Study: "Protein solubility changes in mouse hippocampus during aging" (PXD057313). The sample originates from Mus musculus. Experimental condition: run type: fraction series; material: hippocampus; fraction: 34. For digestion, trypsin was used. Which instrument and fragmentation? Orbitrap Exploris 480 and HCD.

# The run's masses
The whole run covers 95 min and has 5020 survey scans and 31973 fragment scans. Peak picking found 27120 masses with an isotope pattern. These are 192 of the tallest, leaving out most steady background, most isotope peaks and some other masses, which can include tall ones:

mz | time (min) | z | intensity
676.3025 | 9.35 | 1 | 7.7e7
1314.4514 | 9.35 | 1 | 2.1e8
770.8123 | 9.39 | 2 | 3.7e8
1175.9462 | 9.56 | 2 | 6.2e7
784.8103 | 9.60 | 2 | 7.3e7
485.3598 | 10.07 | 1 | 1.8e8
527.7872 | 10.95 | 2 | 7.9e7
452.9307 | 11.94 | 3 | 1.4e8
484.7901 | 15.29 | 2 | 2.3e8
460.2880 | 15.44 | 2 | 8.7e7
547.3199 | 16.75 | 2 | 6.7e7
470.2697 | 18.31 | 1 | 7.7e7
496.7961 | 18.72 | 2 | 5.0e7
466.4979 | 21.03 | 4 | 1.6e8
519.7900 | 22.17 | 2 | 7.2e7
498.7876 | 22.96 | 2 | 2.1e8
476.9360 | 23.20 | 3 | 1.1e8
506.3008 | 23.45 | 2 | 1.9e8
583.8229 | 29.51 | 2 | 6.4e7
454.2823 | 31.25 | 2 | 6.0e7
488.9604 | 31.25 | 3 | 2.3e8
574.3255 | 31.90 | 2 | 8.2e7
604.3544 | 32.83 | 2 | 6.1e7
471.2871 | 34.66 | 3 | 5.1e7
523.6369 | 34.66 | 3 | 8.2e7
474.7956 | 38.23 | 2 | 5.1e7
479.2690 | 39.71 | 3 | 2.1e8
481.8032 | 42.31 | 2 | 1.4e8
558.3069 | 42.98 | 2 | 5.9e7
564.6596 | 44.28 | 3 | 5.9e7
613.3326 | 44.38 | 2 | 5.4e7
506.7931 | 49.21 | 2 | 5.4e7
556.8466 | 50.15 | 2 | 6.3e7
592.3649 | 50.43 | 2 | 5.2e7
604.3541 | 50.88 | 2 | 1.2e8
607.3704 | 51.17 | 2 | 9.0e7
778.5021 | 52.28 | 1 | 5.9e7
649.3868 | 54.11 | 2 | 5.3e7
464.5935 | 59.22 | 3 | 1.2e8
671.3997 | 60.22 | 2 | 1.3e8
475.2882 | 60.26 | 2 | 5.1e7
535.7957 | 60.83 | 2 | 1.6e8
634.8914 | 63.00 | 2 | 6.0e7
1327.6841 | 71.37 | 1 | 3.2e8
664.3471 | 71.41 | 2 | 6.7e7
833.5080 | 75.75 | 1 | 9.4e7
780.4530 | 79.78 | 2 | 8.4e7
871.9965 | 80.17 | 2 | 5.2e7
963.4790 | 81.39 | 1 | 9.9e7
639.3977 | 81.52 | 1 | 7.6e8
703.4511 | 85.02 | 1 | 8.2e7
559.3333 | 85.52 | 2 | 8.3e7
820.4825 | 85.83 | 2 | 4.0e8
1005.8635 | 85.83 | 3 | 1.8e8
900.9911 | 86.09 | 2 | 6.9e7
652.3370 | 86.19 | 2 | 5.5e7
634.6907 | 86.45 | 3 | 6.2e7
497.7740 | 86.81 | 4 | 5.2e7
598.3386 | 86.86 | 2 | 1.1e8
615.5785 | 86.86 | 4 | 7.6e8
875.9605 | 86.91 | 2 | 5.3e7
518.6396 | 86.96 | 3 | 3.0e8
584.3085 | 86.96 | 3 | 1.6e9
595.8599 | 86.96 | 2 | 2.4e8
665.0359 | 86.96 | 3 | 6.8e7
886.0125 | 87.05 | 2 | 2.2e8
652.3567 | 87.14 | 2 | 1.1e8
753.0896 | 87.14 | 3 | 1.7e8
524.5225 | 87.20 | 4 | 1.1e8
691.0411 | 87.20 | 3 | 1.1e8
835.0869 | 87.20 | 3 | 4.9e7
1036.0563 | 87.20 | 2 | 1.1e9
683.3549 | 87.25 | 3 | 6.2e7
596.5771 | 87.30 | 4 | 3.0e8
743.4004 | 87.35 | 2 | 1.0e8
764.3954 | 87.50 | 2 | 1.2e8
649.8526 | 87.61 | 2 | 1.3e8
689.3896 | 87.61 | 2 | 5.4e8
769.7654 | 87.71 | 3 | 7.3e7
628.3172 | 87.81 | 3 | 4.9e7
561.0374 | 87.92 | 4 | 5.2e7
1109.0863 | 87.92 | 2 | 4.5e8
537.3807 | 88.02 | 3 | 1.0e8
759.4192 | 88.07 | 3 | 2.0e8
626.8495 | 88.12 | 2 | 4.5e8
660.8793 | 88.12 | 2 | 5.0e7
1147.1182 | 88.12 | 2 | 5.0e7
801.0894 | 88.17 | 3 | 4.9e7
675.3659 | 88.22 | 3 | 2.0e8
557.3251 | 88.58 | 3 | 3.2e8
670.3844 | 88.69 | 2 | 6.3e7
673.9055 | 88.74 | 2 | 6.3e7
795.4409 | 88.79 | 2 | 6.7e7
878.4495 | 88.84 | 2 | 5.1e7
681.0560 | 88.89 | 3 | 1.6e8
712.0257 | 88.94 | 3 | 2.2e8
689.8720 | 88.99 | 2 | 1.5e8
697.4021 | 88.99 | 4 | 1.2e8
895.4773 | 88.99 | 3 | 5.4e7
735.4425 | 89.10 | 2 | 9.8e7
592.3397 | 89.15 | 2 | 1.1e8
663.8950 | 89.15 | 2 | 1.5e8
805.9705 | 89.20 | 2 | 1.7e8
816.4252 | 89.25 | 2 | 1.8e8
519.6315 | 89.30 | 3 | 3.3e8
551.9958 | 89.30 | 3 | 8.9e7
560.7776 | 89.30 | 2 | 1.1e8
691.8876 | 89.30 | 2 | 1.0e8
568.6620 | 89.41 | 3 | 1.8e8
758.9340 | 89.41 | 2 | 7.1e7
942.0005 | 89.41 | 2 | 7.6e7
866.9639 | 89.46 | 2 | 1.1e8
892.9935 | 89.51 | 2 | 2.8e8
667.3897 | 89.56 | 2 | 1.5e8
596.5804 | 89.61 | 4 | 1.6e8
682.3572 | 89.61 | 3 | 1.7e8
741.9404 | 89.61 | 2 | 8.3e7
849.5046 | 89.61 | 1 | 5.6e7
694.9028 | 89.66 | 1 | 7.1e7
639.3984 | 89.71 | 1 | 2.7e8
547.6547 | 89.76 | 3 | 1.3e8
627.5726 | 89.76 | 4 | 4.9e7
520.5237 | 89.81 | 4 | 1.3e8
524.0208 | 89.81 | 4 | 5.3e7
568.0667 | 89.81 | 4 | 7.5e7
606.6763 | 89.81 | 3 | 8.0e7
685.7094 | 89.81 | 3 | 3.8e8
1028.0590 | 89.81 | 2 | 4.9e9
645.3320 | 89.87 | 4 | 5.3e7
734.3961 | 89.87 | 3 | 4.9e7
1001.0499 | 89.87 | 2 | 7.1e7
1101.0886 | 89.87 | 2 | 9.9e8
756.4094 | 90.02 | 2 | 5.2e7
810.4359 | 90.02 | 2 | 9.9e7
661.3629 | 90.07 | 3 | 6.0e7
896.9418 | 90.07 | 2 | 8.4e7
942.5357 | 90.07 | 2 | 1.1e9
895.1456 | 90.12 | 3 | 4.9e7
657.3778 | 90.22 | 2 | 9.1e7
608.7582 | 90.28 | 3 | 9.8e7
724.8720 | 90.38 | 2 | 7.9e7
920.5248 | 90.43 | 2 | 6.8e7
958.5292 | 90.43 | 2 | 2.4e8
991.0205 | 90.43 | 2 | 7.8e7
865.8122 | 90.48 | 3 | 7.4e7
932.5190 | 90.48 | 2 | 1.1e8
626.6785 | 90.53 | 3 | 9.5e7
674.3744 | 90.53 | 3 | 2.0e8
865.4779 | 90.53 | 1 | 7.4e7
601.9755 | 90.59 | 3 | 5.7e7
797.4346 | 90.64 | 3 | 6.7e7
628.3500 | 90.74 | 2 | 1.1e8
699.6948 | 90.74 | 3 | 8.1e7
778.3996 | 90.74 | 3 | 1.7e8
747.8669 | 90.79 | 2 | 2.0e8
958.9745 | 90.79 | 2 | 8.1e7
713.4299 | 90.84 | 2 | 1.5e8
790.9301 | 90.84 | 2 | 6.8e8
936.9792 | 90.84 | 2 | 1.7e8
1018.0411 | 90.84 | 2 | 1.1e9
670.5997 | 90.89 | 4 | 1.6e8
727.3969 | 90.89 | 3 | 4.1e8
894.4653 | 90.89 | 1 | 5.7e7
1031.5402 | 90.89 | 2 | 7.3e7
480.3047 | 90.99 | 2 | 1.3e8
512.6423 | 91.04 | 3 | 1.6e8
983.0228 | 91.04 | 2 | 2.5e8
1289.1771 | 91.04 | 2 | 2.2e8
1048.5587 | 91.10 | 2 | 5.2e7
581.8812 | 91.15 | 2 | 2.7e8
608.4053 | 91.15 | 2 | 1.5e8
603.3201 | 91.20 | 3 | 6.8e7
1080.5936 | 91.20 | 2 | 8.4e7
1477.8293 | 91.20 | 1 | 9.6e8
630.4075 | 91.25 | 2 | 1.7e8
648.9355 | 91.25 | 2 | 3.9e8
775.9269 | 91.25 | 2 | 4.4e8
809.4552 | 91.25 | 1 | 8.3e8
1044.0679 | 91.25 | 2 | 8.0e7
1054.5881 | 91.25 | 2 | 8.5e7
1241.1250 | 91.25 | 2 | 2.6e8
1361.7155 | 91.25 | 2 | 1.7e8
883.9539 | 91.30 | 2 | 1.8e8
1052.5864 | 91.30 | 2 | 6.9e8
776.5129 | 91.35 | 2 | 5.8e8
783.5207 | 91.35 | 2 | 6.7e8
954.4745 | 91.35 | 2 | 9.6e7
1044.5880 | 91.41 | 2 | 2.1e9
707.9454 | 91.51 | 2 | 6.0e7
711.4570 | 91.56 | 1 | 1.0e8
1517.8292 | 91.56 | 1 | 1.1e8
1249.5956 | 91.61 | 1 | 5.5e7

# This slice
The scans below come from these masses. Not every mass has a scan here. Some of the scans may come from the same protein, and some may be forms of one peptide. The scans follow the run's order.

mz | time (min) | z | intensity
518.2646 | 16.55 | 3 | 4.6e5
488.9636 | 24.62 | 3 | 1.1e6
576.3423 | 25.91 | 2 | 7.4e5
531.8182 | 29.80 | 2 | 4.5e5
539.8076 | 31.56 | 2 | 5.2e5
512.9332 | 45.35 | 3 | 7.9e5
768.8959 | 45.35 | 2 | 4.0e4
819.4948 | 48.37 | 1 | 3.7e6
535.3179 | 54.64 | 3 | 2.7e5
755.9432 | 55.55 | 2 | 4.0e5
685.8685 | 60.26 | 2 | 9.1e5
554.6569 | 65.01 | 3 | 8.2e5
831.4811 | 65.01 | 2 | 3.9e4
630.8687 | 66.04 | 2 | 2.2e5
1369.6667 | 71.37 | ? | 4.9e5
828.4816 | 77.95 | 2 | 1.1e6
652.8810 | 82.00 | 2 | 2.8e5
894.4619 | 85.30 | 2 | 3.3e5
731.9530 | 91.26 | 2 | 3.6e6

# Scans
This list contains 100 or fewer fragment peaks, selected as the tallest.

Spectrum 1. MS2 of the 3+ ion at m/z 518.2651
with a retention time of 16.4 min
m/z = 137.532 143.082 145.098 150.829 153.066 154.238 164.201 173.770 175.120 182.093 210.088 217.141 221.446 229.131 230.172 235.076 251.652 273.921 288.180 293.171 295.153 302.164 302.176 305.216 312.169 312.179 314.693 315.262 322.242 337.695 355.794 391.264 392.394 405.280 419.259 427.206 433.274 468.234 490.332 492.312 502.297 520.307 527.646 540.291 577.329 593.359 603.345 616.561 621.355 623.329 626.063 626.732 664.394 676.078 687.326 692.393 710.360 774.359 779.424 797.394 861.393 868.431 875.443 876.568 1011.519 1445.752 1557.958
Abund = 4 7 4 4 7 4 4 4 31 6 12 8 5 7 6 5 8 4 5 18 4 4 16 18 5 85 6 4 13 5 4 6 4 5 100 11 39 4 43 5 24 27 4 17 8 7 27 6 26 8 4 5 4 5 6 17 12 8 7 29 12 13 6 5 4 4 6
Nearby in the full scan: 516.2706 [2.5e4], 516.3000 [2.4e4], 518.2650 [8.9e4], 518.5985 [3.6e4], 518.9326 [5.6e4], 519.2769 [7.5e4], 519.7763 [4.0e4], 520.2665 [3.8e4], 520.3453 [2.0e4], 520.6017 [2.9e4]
Interpretation: (+304.21)-QSTASSM(+15.99)LDHR
Confidence: 0.99
Other candidates: n/a
Source protein: Amyloid-beta A4 precursor protein-binding family A member 2 (Apba2, P98084)
Ions assigned:
y1 175.120
int. SM(+15.99) 235.076
y2-NH3 295.153
cleaved tag 305.216
y2 312.179
a1 405.280
y3 427.206
b1 433.274
a2 492.312
b2-H2O 502.297
b2 520.307
y4 540.291
a3 593.359
b3-H2O 603.345
b3 621.355
y5-CH4SO 623.329
a4 664.394
y5 687.326
b4 692.393
y6-CH4SO 710.360
y6 774.359
b5 779.424
y7-CH4SO 797.394
y7 861.393
y8-CH4SO 868.431

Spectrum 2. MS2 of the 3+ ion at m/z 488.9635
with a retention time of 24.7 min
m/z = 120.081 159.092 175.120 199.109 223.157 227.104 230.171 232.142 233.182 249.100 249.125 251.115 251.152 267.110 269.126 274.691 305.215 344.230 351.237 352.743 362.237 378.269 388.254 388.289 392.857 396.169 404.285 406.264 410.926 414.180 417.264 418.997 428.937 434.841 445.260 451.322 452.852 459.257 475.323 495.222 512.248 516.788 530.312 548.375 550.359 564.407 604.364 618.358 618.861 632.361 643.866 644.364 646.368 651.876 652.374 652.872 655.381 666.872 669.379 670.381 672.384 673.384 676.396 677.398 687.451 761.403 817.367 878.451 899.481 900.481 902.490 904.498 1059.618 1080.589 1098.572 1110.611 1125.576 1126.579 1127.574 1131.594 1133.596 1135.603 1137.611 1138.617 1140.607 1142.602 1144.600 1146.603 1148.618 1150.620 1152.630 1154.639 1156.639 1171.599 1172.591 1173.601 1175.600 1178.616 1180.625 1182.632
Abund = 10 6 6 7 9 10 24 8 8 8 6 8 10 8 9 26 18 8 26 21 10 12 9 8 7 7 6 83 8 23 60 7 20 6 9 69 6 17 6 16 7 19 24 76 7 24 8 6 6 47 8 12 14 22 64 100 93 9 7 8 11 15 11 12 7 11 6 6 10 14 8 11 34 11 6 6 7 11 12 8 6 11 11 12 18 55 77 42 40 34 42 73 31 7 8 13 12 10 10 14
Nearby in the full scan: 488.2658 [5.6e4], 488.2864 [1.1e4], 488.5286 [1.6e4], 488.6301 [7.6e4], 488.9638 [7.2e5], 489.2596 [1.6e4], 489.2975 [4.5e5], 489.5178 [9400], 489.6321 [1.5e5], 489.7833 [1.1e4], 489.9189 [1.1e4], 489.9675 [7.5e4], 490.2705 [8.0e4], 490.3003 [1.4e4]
Interpretation: (+304.21)-TPEERPK(+304.21)
Confidence: 0.98
Other candidates: n/a
Source protein: Amyloid-beta A4 precursor protein-binding family A member 2 (Apba2, P98084) (or a close relative)
Ions assigned:
y2++ 274.691
cleaved tag 305.215
y3-NH3++ 344.230
y3++ 352.743
a1 378.269
b1 406.264
y4++ 417.264
y1 451.322
b5++ 459.257
a2 475.323
int. PEER 512.248
y6++ 530.312
y2 548.375
a3 604.364
b3 632.361
y3-NH3 687.451
b4 761.403
b5-NH3 900.481
y6 1059.618

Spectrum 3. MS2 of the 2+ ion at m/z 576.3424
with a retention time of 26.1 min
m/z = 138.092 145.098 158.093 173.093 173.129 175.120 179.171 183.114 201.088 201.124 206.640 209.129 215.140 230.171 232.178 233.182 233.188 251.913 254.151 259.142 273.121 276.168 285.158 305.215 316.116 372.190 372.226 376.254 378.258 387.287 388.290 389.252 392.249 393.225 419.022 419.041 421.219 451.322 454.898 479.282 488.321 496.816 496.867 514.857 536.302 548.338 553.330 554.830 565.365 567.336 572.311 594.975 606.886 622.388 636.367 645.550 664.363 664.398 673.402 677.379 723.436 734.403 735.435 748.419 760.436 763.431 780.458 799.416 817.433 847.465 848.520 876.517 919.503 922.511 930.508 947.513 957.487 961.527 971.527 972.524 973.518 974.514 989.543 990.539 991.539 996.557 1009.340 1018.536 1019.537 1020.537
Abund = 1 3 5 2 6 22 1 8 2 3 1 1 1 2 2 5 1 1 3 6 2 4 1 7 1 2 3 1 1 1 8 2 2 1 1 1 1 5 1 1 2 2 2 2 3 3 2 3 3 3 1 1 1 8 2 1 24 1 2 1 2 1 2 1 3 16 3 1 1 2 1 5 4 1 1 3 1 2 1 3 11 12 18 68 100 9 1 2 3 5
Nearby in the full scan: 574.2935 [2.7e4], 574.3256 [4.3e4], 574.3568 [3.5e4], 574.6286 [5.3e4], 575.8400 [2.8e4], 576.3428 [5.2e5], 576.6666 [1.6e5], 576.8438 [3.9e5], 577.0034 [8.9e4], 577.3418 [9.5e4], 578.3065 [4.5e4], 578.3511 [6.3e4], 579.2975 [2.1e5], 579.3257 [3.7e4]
Interpretation: (+304.21)-SSGQVLTR
Confidence: 0.99
Other candidates: n/a
Source protein: SURP and G-patch domain-containing protein 2 (Sugp2, Q8CH09)
Ions assigned:
y1-NH3 158.093
y1 175.120
y2-NH3 259.142
int. SGQ 273.121
y2 276.168
int. GQV 285.158
cleaved tag 305.215
int. SGQV 372.190
y3-NH3 372.226
y3 389.252
b1 392.249
b2 479.282
y4 488.321
b3 536.302
precursor-H2O++ 567.336
a4 636.367
b4 664.363
y6 673.402
a5 735.435
y7 760.436
b5 763.431
a6 848.520
b6 876.517

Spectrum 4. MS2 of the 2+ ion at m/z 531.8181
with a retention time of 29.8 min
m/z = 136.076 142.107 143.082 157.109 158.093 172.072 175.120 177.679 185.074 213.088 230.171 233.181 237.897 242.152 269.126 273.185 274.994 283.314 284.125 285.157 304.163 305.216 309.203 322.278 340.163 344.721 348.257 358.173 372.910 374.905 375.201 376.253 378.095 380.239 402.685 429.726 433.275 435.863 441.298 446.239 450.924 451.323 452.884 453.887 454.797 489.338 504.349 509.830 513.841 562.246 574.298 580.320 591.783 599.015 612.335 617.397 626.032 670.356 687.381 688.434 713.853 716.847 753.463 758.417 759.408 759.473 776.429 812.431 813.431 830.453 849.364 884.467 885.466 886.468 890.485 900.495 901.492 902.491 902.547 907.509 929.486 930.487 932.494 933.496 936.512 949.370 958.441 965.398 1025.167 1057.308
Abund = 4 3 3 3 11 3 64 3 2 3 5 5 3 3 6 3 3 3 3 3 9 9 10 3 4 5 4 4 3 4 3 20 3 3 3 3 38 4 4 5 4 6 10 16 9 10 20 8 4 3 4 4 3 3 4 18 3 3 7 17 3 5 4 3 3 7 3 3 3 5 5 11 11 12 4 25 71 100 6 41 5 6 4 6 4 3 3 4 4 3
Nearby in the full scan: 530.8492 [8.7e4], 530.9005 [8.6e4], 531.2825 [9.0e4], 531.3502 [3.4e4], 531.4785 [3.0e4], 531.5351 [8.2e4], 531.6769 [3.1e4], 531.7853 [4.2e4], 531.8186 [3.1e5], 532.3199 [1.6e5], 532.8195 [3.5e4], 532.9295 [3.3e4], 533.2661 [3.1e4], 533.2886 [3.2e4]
Interpretation: (+304.21)-ALQAAER
Confidence: 0.99
Other candidates: n/a
Source protein: Multiple PDZ domain protein (Mpdz, Q8VBX6)
Ions assigned:
y1-H2O 157.109
y1-NH3 158.093
y1 175.120
y2 304.163
cleaved tag 305.216
a1 348.257
y3-NH3 358.173
y3 375.201
b1 376.253
y4 446.239
b2 489.338
y5 574.298
b3 617.397
y6-NH3 670.356
y6 687.381
b4 688.434
b5 759.473

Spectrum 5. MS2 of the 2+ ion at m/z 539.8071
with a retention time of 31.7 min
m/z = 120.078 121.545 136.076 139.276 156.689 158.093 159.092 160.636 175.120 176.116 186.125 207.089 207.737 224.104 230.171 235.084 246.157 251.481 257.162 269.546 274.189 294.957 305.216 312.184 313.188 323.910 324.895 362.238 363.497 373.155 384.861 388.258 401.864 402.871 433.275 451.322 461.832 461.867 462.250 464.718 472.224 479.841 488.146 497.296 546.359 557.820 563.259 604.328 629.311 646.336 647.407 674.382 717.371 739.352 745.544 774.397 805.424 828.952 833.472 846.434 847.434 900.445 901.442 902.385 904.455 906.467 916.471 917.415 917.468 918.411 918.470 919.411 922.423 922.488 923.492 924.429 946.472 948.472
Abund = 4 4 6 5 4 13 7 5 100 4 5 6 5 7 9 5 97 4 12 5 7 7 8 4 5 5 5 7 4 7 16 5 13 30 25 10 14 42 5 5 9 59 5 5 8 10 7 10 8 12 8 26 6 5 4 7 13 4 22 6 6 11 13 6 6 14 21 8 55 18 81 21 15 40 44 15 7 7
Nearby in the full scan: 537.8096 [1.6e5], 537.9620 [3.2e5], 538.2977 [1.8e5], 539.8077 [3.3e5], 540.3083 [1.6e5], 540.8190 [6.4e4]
Interpretation: (+304.21)-GAPSGMVR
Confidence: 0.98
Other candidates: n/a
Source protein: Multiple PDZ domain protein (Mpdz, Q8VBX6)
Ions assigned:
y1-NH3 158.093
y1 175.120
y2-NH3 257.162
y2 274.189
cleaved tag 305.216
b1 362.238
int. PSGM 373.155
b2 433.275
y4 462.250
int. PSGMV 472.224
y6-NH3 629.311
y6 646.336
b5 674.382
y7 717.371
b6 805.424

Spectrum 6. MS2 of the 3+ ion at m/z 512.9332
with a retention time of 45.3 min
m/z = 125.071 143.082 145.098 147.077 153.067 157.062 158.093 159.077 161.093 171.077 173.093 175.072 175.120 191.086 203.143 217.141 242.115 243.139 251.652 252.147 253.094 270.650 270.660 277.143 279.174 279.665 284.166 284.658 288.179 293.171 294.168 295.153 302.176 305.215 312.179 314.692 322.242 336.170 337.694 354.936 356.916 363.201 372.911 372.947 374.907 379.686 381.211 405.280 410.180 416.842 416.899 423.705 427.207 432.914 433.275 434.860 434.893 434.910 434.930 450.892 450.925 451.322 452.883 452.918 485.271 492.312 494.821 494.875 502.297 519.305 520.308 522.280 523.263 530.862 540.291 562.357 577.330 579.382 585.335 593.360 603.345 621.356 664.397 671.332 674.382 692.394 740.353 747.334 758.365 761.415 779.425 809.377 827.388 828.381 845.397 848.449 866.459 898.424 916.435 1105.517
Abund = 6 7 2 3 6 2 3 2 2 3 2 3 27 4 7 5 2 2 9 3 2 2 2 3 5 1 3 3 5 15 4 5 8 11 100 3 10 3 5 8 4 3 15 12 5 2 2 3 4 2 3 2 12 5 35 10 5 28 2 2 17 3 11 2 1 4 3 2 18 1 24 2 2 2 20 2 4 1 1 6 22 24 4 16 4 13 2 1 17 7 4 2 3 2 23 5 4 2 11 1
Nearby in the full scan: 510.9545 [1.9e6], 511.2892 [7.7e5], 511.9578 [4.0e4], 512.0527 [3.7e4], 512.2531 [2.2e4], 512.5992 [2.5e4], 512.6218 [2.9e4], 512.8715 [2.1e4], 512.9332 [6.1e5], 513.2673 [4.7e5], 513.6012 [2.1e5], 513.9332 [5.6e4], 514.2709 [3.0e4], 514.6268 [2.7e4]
Compared with scan 1, the neutral mass is about 16.00 Da lighter. Recurring here: scan 1's b2, b3, b4, b5, y1, y2, y3 and y4. Moved by the same mass: scan 1's y5 to 671.332, y6 to 758.365, y7 to 845.397.
Interpretation: (+304.21)-QSTASSMLDHR
Confidence: 0.99
Other candidates: n/a
Source protein: Amyloid-beta A4 precursor protein-binding family A member 2 (Apba2, P98084)
Ions assigned:
int. TA-CO 145.098
int. SS-CO 147.077
int. SS-H2O 157.062
y1-NH3 158.093
int. AS 159.077
int. TA 173.093
int. SS 175.072
y1 175.120
int. DH 253.094
y4++ 270.650
y2-H2O 294.168
y2-NH3 295.153
cleaved tag 305.215
y2 312.179
y5++ 336.170
y6++ 379.686
a1 405.280
y3-NH3 410.180
y3 427.207
b1 433.275
a2 492.312
b2-H2O 502.297
b2 520.308
y4-H2O 522.280
y4-NH3 523.263
y4 540.291
a3 593.360
b3-H2O 603.345
b3 621.356
a4 664.397
y5 671.332
b4-H2O 674.382
b4 692.394
y6-H2O 740.353
y6 758.365
b5-H2O 761.415
b5 779.425
y7-H2O 827.388
y7 845.397
b6-H2O 848.449
b6 866.459
y8-H2O 898.424
y8 916.435

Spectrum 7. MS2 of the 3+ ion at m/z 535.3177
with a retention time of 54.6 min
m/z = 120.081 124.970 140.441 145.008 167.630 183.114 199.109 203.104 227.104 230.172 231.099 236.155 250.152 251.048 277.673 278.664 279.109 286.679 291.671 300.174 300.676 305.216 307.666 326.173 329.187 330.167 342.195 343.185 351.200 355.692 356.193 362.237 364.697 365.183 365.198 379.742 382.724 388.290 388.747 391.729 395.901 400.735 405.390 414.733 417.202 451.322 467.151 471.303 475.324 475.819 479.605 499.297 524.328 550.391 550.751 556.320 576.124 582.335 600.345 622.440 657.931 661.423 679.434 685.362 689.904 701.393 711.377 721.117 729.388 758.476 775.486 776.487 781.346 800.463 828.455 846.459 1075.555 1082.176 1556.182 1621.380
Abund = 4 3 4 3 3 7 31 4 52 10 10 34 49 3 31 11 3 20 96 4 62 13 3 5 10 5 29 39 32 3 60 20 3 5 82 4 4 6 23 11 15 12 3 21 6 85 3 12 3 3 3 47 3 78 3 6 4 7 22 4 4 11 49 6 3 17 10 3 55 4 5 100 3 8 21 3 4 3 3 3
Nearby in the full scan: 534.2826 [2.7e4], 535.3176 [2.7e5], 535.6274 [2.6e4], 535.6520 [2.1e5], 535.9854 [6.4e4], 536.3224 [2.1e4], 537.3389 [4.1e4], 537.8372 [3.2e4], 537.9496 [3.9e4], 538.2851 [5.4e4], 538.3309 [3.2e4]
Interpretation: (+304.21)-GHTEVPEVK(+304.21)
Confidence: 0.99
Other candidates: n/a
Source protein: Phosphatidylinositol-3,5-bisphosphate 3-phosphatase MTMR3 (Mtmr3, Q8K296)
Ions assigned:
int. PE-CO 199.109
int. TE-CO 203.104
int. PE 227.104
int. TE 231.099
b2++ 250.152
b3-H2O++ 291.671
b3++ 300.676
cleaved tag 305.216
int. EVP 326.173
int. TEV 330.167
b4-H2O++ 356.193
b1 362.237
b4++ 365.198
y4-H2O++ 379.742
y4++ 388.747
b5++ 414.733
y1 451.322
a2 471.303
b2 499.297
y2 550.391
b3-H2O 582.335
b3 600.345
y3-H2O 661.423
y3 679.434
a4 701.393
b4-H2O 711.377
b4 729.388
y4-H2O 758.476
y4 776.487
a5 800.463
b5 828.455

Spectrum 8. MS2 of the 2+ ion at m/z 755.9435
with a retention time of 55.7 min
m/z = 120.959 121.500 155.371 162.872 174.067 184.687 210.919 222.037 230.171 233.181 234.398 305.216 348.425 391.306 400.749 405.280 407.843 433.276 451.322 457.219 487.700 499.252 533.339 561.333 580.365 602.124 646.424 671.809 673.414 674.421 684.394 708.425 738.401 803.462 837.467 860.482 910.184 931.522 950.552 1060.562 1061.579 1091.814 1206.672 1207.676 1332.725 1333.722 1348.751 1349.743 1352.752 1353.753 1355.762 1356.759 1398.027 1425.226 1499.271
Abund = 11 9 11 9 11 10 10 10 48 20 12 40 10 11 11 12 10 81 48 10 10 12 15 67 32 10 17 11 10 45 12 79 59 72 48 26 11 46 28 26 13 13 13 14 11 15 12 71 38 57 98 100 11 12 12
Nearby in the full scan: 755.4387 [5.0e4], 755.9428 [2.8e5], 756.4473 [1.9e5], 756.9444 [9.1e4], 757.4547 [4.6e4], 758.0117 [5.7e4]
Interpretation: (+304.21)-QQLEGAEK(+304.21)
Confidence: 0.99
Other candidates: n/a
Source protein: CAP-Gly domain-containing linker protein 1 (Clip1, Q922J3)
Ions assigned:
cleaved tag 305.216
a1 405.280
b1 433.276
y1 451.322
a2 533.339
b2 561.333
y2 580.365
a3 646.424
b3 674.421
y4 708.425
b4 803.462
y5 837.467
b5 860.482
b6 931.522
y6 950.552
b7 1060.562
y7-NH3 1061.579

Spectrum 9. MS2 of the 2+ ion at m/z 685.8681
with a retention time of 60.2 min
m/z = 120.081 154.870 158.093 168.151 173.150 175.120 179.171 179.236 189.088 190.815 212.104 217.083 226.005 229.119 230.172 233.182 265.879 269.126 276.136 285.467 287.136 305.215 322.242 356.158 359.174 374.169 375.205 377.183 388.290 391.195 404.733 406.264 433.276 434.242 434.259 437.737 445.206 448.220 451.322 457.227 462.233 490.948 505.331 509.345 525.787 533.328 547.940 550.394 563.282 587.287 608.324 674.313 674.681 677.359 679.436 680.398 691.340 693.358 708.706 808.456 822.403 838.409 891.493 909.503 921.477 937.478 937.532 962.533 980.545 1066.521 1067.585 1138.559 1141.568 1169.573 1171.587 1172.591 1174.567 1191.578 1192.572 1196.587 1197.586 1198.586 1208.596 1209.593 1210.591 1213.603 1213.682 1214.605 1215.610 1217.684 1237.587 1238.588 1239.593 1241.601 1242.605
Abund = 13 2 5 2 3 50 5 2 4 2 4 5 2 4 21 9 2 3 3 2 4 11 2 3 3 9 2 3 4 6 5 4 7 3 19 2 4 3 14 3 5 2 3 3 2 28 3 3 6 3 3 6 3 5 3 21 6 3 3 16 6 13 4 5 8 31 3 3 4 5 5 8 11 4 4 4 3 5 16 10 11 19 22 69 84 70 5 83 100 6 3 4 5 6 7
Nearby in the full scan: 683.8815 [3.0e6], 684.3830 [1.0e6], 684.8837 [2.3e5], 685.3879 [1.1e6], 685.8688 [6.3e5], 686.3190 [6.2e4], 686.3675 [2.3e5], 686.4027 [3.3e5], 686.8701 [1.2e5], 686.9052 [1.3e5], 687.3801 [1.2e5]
Interpretation: (+304.21)-EVFQTASER
Confidence: 0.99
Other candidates: n/a
Source protein: MMS19 nucleotide excision repair protein homolog (Mms19, Q9D071)
Ions assigned:
imm. F 120.081
y1-NH3 158.093
y1 175.120
y2-NH3 287.136
cleaved tag 305.215
int. FQT-H2O 359.174
y3-NH3 374.169
int. VFQ 375.205
int. FQT 377.183
y3 391.195
a1 406.264
b1 434.259
y4-NH3 445.206
int. FQTA 448.220
y4 462.233
a2 505.331
b2 533.328
y5 563.282
y6-NH3 674.313
precursor-NH3++ 677.359
b3 680.398
y6 691.340
b4 808.456
y7 838.409
b5-H2O 891.493
b5 909.503
y8 937.478
b6-H2O 962.533
b6 980.545

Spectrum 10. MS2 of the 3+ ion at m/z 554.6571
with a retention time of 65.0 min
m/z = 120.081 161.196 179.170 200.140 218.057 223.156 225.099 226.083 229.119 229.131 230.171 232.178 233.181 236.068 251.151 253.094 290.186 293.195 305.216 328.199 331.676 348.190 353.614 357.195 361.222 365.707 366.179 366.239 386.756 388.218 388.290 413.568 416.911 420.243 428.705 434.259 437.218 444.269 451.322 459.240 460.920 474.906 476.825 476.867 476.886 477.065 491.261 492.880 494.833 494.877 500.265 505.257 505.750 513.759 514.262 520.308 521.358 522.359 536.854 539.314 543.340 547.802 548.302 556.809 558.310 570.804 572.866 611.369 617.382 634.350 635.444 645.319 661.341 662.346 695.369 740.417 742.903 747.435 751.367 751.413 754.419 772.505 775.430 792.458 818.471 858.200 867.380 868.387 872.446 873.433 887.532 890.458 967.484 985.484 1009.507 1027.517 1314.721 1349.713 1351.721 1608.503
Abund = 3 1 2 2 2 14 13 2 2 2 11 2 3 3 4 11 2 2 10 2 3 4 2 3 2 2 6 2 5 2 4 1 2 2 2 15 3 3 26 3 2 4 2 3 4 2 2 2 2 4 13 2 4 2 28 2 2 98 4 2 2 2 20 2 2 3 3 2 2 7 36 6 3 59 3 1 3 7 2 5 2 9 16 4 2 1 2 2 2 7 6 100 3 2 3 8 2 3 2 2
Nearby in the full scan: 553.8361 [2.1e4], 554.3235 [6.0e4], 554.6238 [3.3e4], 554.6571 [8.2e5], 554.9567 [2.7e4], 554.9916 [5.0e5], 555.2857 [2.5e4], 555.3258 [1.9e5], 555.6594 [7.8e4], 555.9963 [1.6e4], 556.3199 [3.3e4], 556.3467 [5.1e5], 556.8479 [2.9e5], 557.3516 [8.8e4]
Interpretation: (+304.21)-ENNIDHIAK(+304.21)
Confidence: 0.99
Other candidates: n/a
Source protein: Acyl-CoA-binding domain-containing protein 6 (Acbd6, Q9D061)
Ions assigned:
int. HI-CO 223.156
int. DH-CO 225.099
int. ID 229.119
int. HI 251.151
int. DH 253.094
cleaved tag 305.216
int. IDH 366.179
y4++ 386.756
b1 434.259
int. DHIA 437.218
y5++ 444.269
y1 451.322
b6-H2O++ 505.257
b6-NH3++ 505.750
b6++ 514.262
a2 520.308
y2 522.359
b2 548.302
b7++ 570.804
a3 634.350
y3 635.444
b3-NH3 645.319
b3 662.346
a4 747.435
y4 772.505
b4 775.430
b5-H2O 872.446
b5-NH3 873.433
y5 887.532
b5 890.458
b6-H2O 1009.507
b6 1027.517

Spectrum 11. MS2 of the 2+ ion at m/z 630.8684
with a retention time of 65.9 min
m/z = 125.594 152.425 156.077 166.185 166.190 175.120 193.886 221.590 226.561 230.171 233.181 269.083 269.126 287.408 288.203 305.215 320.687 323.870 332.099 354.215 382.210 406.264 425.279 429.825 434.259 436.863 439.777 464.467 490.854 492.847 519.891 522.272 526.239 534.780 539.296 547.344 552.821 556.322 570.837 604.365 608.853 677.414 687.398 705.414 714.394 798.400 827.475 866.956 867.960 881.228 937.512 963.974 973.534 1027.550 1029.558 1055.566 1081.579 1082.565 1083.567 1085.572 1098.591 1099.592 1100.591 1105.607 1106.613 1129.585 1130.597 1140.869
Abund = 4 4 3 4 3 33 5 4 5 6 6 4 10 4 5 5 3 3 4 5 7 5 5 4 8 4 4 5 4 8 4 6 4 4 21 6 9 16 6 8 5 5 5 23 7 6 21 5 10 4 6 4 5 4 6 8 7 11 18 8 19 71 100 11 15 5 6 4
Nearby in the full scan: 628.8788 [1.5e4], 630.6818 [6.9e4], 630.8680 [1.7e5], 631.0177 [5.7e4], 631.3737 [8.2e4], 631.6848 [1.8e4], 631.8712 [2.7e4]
Interpretation: (+304.21)-ELGTPGNLR
Confidence: 0.99
Other candidates: n/a
Source protein: APC membrane recruitment protein 3 (Amer3, Q6NS69)
Ions assigned:
y1 175.120
int. PGN 269.126
y2 288.203
cleaved tag 305.215
int. PGNL 382.210
a1 406.264
b1 434.259
y5-NH3 539.296
b2 547.344
y5 556.322
b3 604.365
a4 677.414
b4-H2O 687.398
b4 705.414
y7 714.394
y8 827.475
b7 973.534

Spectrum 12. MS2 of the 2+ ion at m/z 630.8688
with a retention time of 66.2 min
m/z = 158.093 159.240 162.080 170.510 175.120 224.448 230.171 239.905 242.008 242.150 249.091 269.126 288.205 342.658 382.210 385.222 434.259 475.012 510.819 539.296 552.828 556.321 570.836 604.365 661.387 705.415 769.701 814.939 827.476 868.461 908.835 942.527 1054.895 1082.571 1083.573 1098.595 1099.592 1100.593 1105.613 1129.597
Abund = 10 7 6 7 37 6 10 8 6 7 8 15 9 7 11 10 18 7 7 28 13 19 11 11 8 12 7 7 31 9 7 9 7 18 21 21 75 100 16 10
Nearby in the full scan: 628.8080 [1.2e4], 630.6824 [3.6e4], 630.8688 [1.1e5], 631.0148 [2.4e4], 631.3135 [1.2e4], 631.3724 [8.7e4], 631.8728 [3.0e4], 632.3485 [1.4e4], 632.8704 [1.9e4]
Same precursor as scan 11 and at about the same time. Shared peaks include that scan's b1, b3, b4, y1, y2, y5 and y8.
Interpretation: (+304.21)-ELGTPGNLR
Confidence: 0.99
Other candidates: n/a
Source protein: APC membrane recruitment protein 3 (Amer3, Q6NS69)
Ions assigned:
y1-NH3 158.093
y1 175.120
int. PGN 269.126
y2 288.205
int. PGNL 382.210
y3-NH3 385.222
b1 434.259
y5-NH3 539.296
y5 556.321
b3 604.365
b4 705.415
y8 827.476

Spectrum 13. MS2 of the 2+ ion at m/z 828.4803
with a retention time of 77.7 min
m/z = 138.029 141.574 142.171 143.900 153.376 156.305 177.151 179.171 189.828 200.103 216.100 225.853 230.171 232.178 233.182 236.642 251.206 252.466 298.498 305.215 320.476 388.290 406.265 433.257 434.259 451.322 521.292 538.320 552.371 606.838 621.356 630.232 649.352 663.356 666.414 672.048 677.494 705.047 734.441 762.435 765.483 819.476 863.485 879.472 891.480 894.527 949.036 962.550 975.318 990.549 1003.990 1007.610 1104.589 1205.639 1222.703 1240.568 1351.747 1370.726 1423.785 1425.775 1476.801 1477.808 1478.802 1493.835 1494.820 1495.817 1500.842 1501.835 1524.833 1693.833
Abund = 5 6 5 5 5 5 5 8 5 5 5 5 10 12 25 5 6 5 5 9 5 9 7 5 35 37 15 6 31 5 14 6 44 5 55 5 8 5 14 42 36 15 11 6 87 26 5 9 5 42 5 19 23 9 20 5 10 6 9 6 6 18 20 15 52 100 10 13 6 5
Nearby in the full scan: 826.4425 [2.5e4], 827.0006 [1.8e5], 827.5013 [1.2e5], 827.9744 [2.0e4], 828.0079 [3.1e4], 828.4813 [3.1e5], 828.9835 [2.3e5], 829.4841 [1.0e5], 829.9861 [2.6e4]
Interpretation: (+304.21)-ESQLEVNTK(+304.21)
Confidence: 0.99
Other candidates: n/a
Source protein: Leucine zipper putative tumor suppressor 1 (Lzts1, P60853)
Ions assigned:
int. SQ 216.100
cleaved tag 305.215
a1 406.265
b1 434.259
y1 451.322
b2 521.292
y2 552.371
a3 621.356
b3 649.352
y3 666.414
a4 734.441
b4 762.435
y4 765.483
precursor-H2O++ 819.476
a5 863.485
b5 891.480
y5 894.527
a6 962.550
b6 990.549
y6 1007.610
b7 1104.589
b8 1205.639
y8 1222.703

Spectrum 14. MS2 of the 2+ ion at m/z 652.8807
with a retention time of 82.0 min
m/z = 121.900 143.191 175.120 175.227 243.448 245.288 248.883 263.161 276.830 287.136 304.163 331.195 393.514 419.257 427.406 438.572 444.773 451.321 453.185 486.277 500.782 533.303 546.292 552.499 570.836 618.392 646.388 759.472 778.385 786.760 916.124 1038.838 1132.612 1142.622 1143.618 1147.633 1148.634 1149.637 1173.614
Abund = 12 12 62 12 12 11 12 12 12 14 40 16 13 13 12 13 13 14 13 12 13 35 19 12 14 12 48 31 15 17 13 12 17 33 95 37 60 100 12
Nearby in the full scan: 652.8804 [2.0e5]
Interpretation: (+304.21)-NNLILEER
Confidence: 0.99
Other candidates: n/a
Source protein: Semaphorin-5A (Sema5a, Q62217)
Ions assigned:
y1 175.120
y2-NH3 287.136
y2 304.163
b1 419.257
b2 533.303
y4 546.292
a3 618.392
b3 646.388
b4 759.472

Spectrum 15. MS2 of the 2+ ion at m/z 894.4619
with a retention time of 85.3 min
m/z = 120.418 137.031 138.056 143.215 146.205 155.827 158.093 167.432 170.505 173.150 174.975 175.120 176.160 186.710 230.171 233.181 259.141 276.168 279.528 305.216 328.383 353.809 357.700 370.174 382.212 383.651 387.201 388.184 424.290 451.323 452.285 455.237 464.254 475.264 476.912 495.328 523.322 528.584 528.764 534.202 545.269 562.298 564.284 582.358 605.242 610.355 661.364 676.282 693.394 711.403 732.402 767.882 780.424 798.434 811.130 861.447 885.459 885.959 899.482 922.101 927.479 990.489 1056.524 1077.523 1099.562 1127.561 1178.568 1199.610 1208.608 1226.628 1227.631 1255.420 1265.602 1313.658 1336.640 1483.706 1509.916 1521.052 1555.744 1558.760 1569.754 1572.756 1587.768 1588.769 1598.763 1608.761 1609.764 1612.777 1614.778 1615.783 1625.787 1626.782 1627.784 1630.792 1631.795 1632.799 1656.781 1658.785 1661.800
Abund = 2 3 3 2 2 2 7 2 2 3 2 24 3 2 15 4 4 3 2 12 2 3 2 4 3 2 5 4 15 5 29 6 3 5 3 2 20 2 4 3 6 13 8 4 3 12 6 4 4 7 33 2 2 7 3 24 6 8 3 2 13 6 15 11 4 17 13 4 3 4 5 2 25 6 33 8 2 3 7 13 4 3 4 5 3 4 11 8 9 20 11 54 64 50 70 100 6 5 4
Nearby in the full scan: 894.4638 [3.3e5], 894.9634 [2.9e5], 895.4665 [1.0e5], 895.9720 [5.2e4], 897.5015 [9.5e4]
Interpretation: (+304.21)-FASTSEEAVSAQTR
Confidence: 0.99
Other candidates: n/a
Source protein: CAP-Gly domain-containing linker protein 1 (Clip1, Q922J3)
Ions assigned:
y1-NH3 158.093
y1 175.120
y2-NH3 259.141
y2 276.168
cleaved tag 305.216
y7-H2O++ 357.700
y3-NH3 387.201
int. SAQT 388.184
a1 424.290
b1 452.285
y4 475.264
a2 495.328
b2 523.322
y5-NH3 545.269
y5 562.298
a3 582.358
b3 610.355
y6 661.364
b4-H2O 693.394
b4 711.403
y7 732.402
b5-H2O 780.424
b5 798.434
y8 861.447
precursor-H2O++ 885.459
precursor-H2O++ 13C 885.959
a6 899.482
b6 927.479
y9 990.489
b7 1056.524
y10 1077.523
a8 1099.562
b8 1127.561
y11 1178.568
b9-H2O 1208.608
b9 1226.628
b9 13C 1227.631
y12 1265.602
b10 1313.658
y13 1336.640

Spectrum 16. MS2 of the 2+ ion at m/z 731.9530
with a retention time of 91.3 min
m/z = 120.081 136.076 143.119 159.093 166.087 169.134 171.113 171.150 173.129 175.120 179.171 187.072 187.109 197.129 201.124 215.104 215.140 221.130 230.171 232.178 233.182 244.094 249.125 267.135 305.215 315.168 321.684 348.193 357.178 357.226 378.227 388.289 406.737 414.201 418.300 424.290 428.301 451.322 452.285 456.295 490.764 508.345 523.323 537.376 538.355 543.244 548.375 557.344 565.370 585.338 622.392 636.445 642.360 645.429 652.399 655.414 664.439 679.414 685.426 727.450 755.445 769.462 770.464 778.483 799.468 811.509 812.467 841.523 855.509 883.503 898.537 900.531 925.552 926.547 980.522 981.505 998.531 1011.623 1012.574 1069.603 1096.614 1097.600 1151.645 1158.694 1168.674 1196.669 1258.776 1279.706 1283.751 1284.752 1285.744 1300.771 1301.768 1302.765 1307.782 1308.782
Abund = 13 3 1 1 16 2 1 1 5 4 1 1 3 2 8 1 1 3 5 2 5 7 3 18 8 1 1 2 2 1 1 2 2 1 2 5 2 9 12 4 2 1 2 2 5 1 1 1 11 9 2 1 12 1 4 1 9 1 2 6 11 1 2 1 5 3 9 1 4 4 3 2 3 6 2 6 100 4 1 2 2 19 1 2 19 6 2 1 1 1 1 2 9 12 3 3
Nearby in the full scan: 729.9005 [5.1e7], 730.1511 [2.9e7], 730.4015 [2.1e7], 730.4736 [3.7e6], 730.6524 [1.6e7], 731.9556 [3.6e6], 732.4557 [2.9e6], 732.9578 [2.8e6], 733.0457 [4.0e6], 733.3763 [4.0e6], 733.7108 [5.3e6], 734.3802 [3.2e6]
Interpretation: (+304.21)-FLVFNSK(+304.21)
Confidence: 0.75
Other candidates: something unlisted, 0.25
Ions assigned:
imm. F 120.081
cleaved tag 305.215
a1 424.290
y1 451.322
b1 452.285
a2 537.376
y2 538.355
b2 565.370
a3 636.445
y3 652.399
b3 664.439
y4 799.468
b4 811.509
y5 898.537
b5 925.552
y6 1011.623

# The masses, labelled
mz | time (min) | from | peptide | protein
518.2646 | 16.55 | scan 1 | (+304.21)-QSTASSM(+15.99)LDHR | Apba2
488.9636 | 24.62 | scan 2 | (+304.21)-TPEERPK(+304.21) | Apba2 (or a close relative)
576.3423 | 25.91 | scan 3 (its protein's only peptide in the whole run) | (+304.21)-SSGQVLTR | Sugp2 (rests on one peptide)
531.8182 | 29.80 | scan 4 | (+304.21)-ALQAAER | Mpdz
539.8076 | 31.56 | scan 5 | (+304.21)-GAPSGMVR | Mpdz
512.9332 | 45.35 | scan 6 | (+304.21)-QSTASSMLDHR | Apba2
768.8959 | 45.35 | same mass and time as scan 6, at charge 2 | (+304.21)-QSTASSMLDHR | Apba2
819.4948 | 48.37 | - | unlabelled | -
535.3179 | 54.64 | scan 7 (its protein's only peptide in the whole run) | (+304.21)-GHTEVPEVK(+304.21) | Mtmr3 (rests on one peptide)
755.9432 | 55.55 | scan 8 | (+304.21)-QQLEGAEK(+304.21) | Clip1
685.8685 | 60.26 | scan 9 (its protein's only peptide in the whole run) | (+304.21)-EVFQTASER | Mms19 (rests on one peptide)
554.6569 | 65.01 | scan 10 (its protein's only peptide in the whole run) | (+304.21)-ENNIDHIAK(+304.21) | Acbd6 (rests on one peptide)
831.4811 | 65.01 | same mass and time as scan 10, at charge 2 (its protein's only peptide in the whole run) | (+304.21)-ENNIDHIAK(+304.21) | Acbd6 (rests on one peptide)
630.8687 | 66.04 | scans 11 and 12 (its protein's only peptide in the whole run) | (+304.21)-ELGTPGNLR | Amer3 (rests on one peptide)
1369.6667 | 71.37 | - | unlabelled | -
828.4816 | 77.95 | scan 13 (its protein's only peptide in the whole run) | (+304.21)-ESQLEVNTK(+304.21) | Lzts1 (rests on one peptide)
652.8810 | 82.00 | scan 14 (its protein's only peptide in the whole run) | (+304.21)-NNLILEER | Sema5a (rests on one peptide)
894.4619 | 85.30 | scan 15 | (+304.21)-FASTSEEAVSAQTR | Clip1
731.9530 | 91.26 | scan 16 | (+304.21)-FLVFNSK(+304.21) (uncertain) | -

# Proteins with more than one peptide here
- Scans 1, 2 and 6: 2 peptides of Amyloid-beta A4 precursor protein-binding family A member 2 (Apba2, P98084). These scans cover residues 7-17 and 307-313 of its 750 residues. 1 of the peptides could also come from a close relative.
- Scans 4 and 5: 2 peptides of Multiple PDZ domain protein (Mpdz, Q8VBX6). These scans cover residues 10-16 and 766-773 of its 2055 residues.
- Scans 8 and 15: 2 peptides of CAP-Gly domain-containing linker protein 1 (Clip1, Q922J3). These scans cover residues 748-755 and 813-826 of its 1391 residues.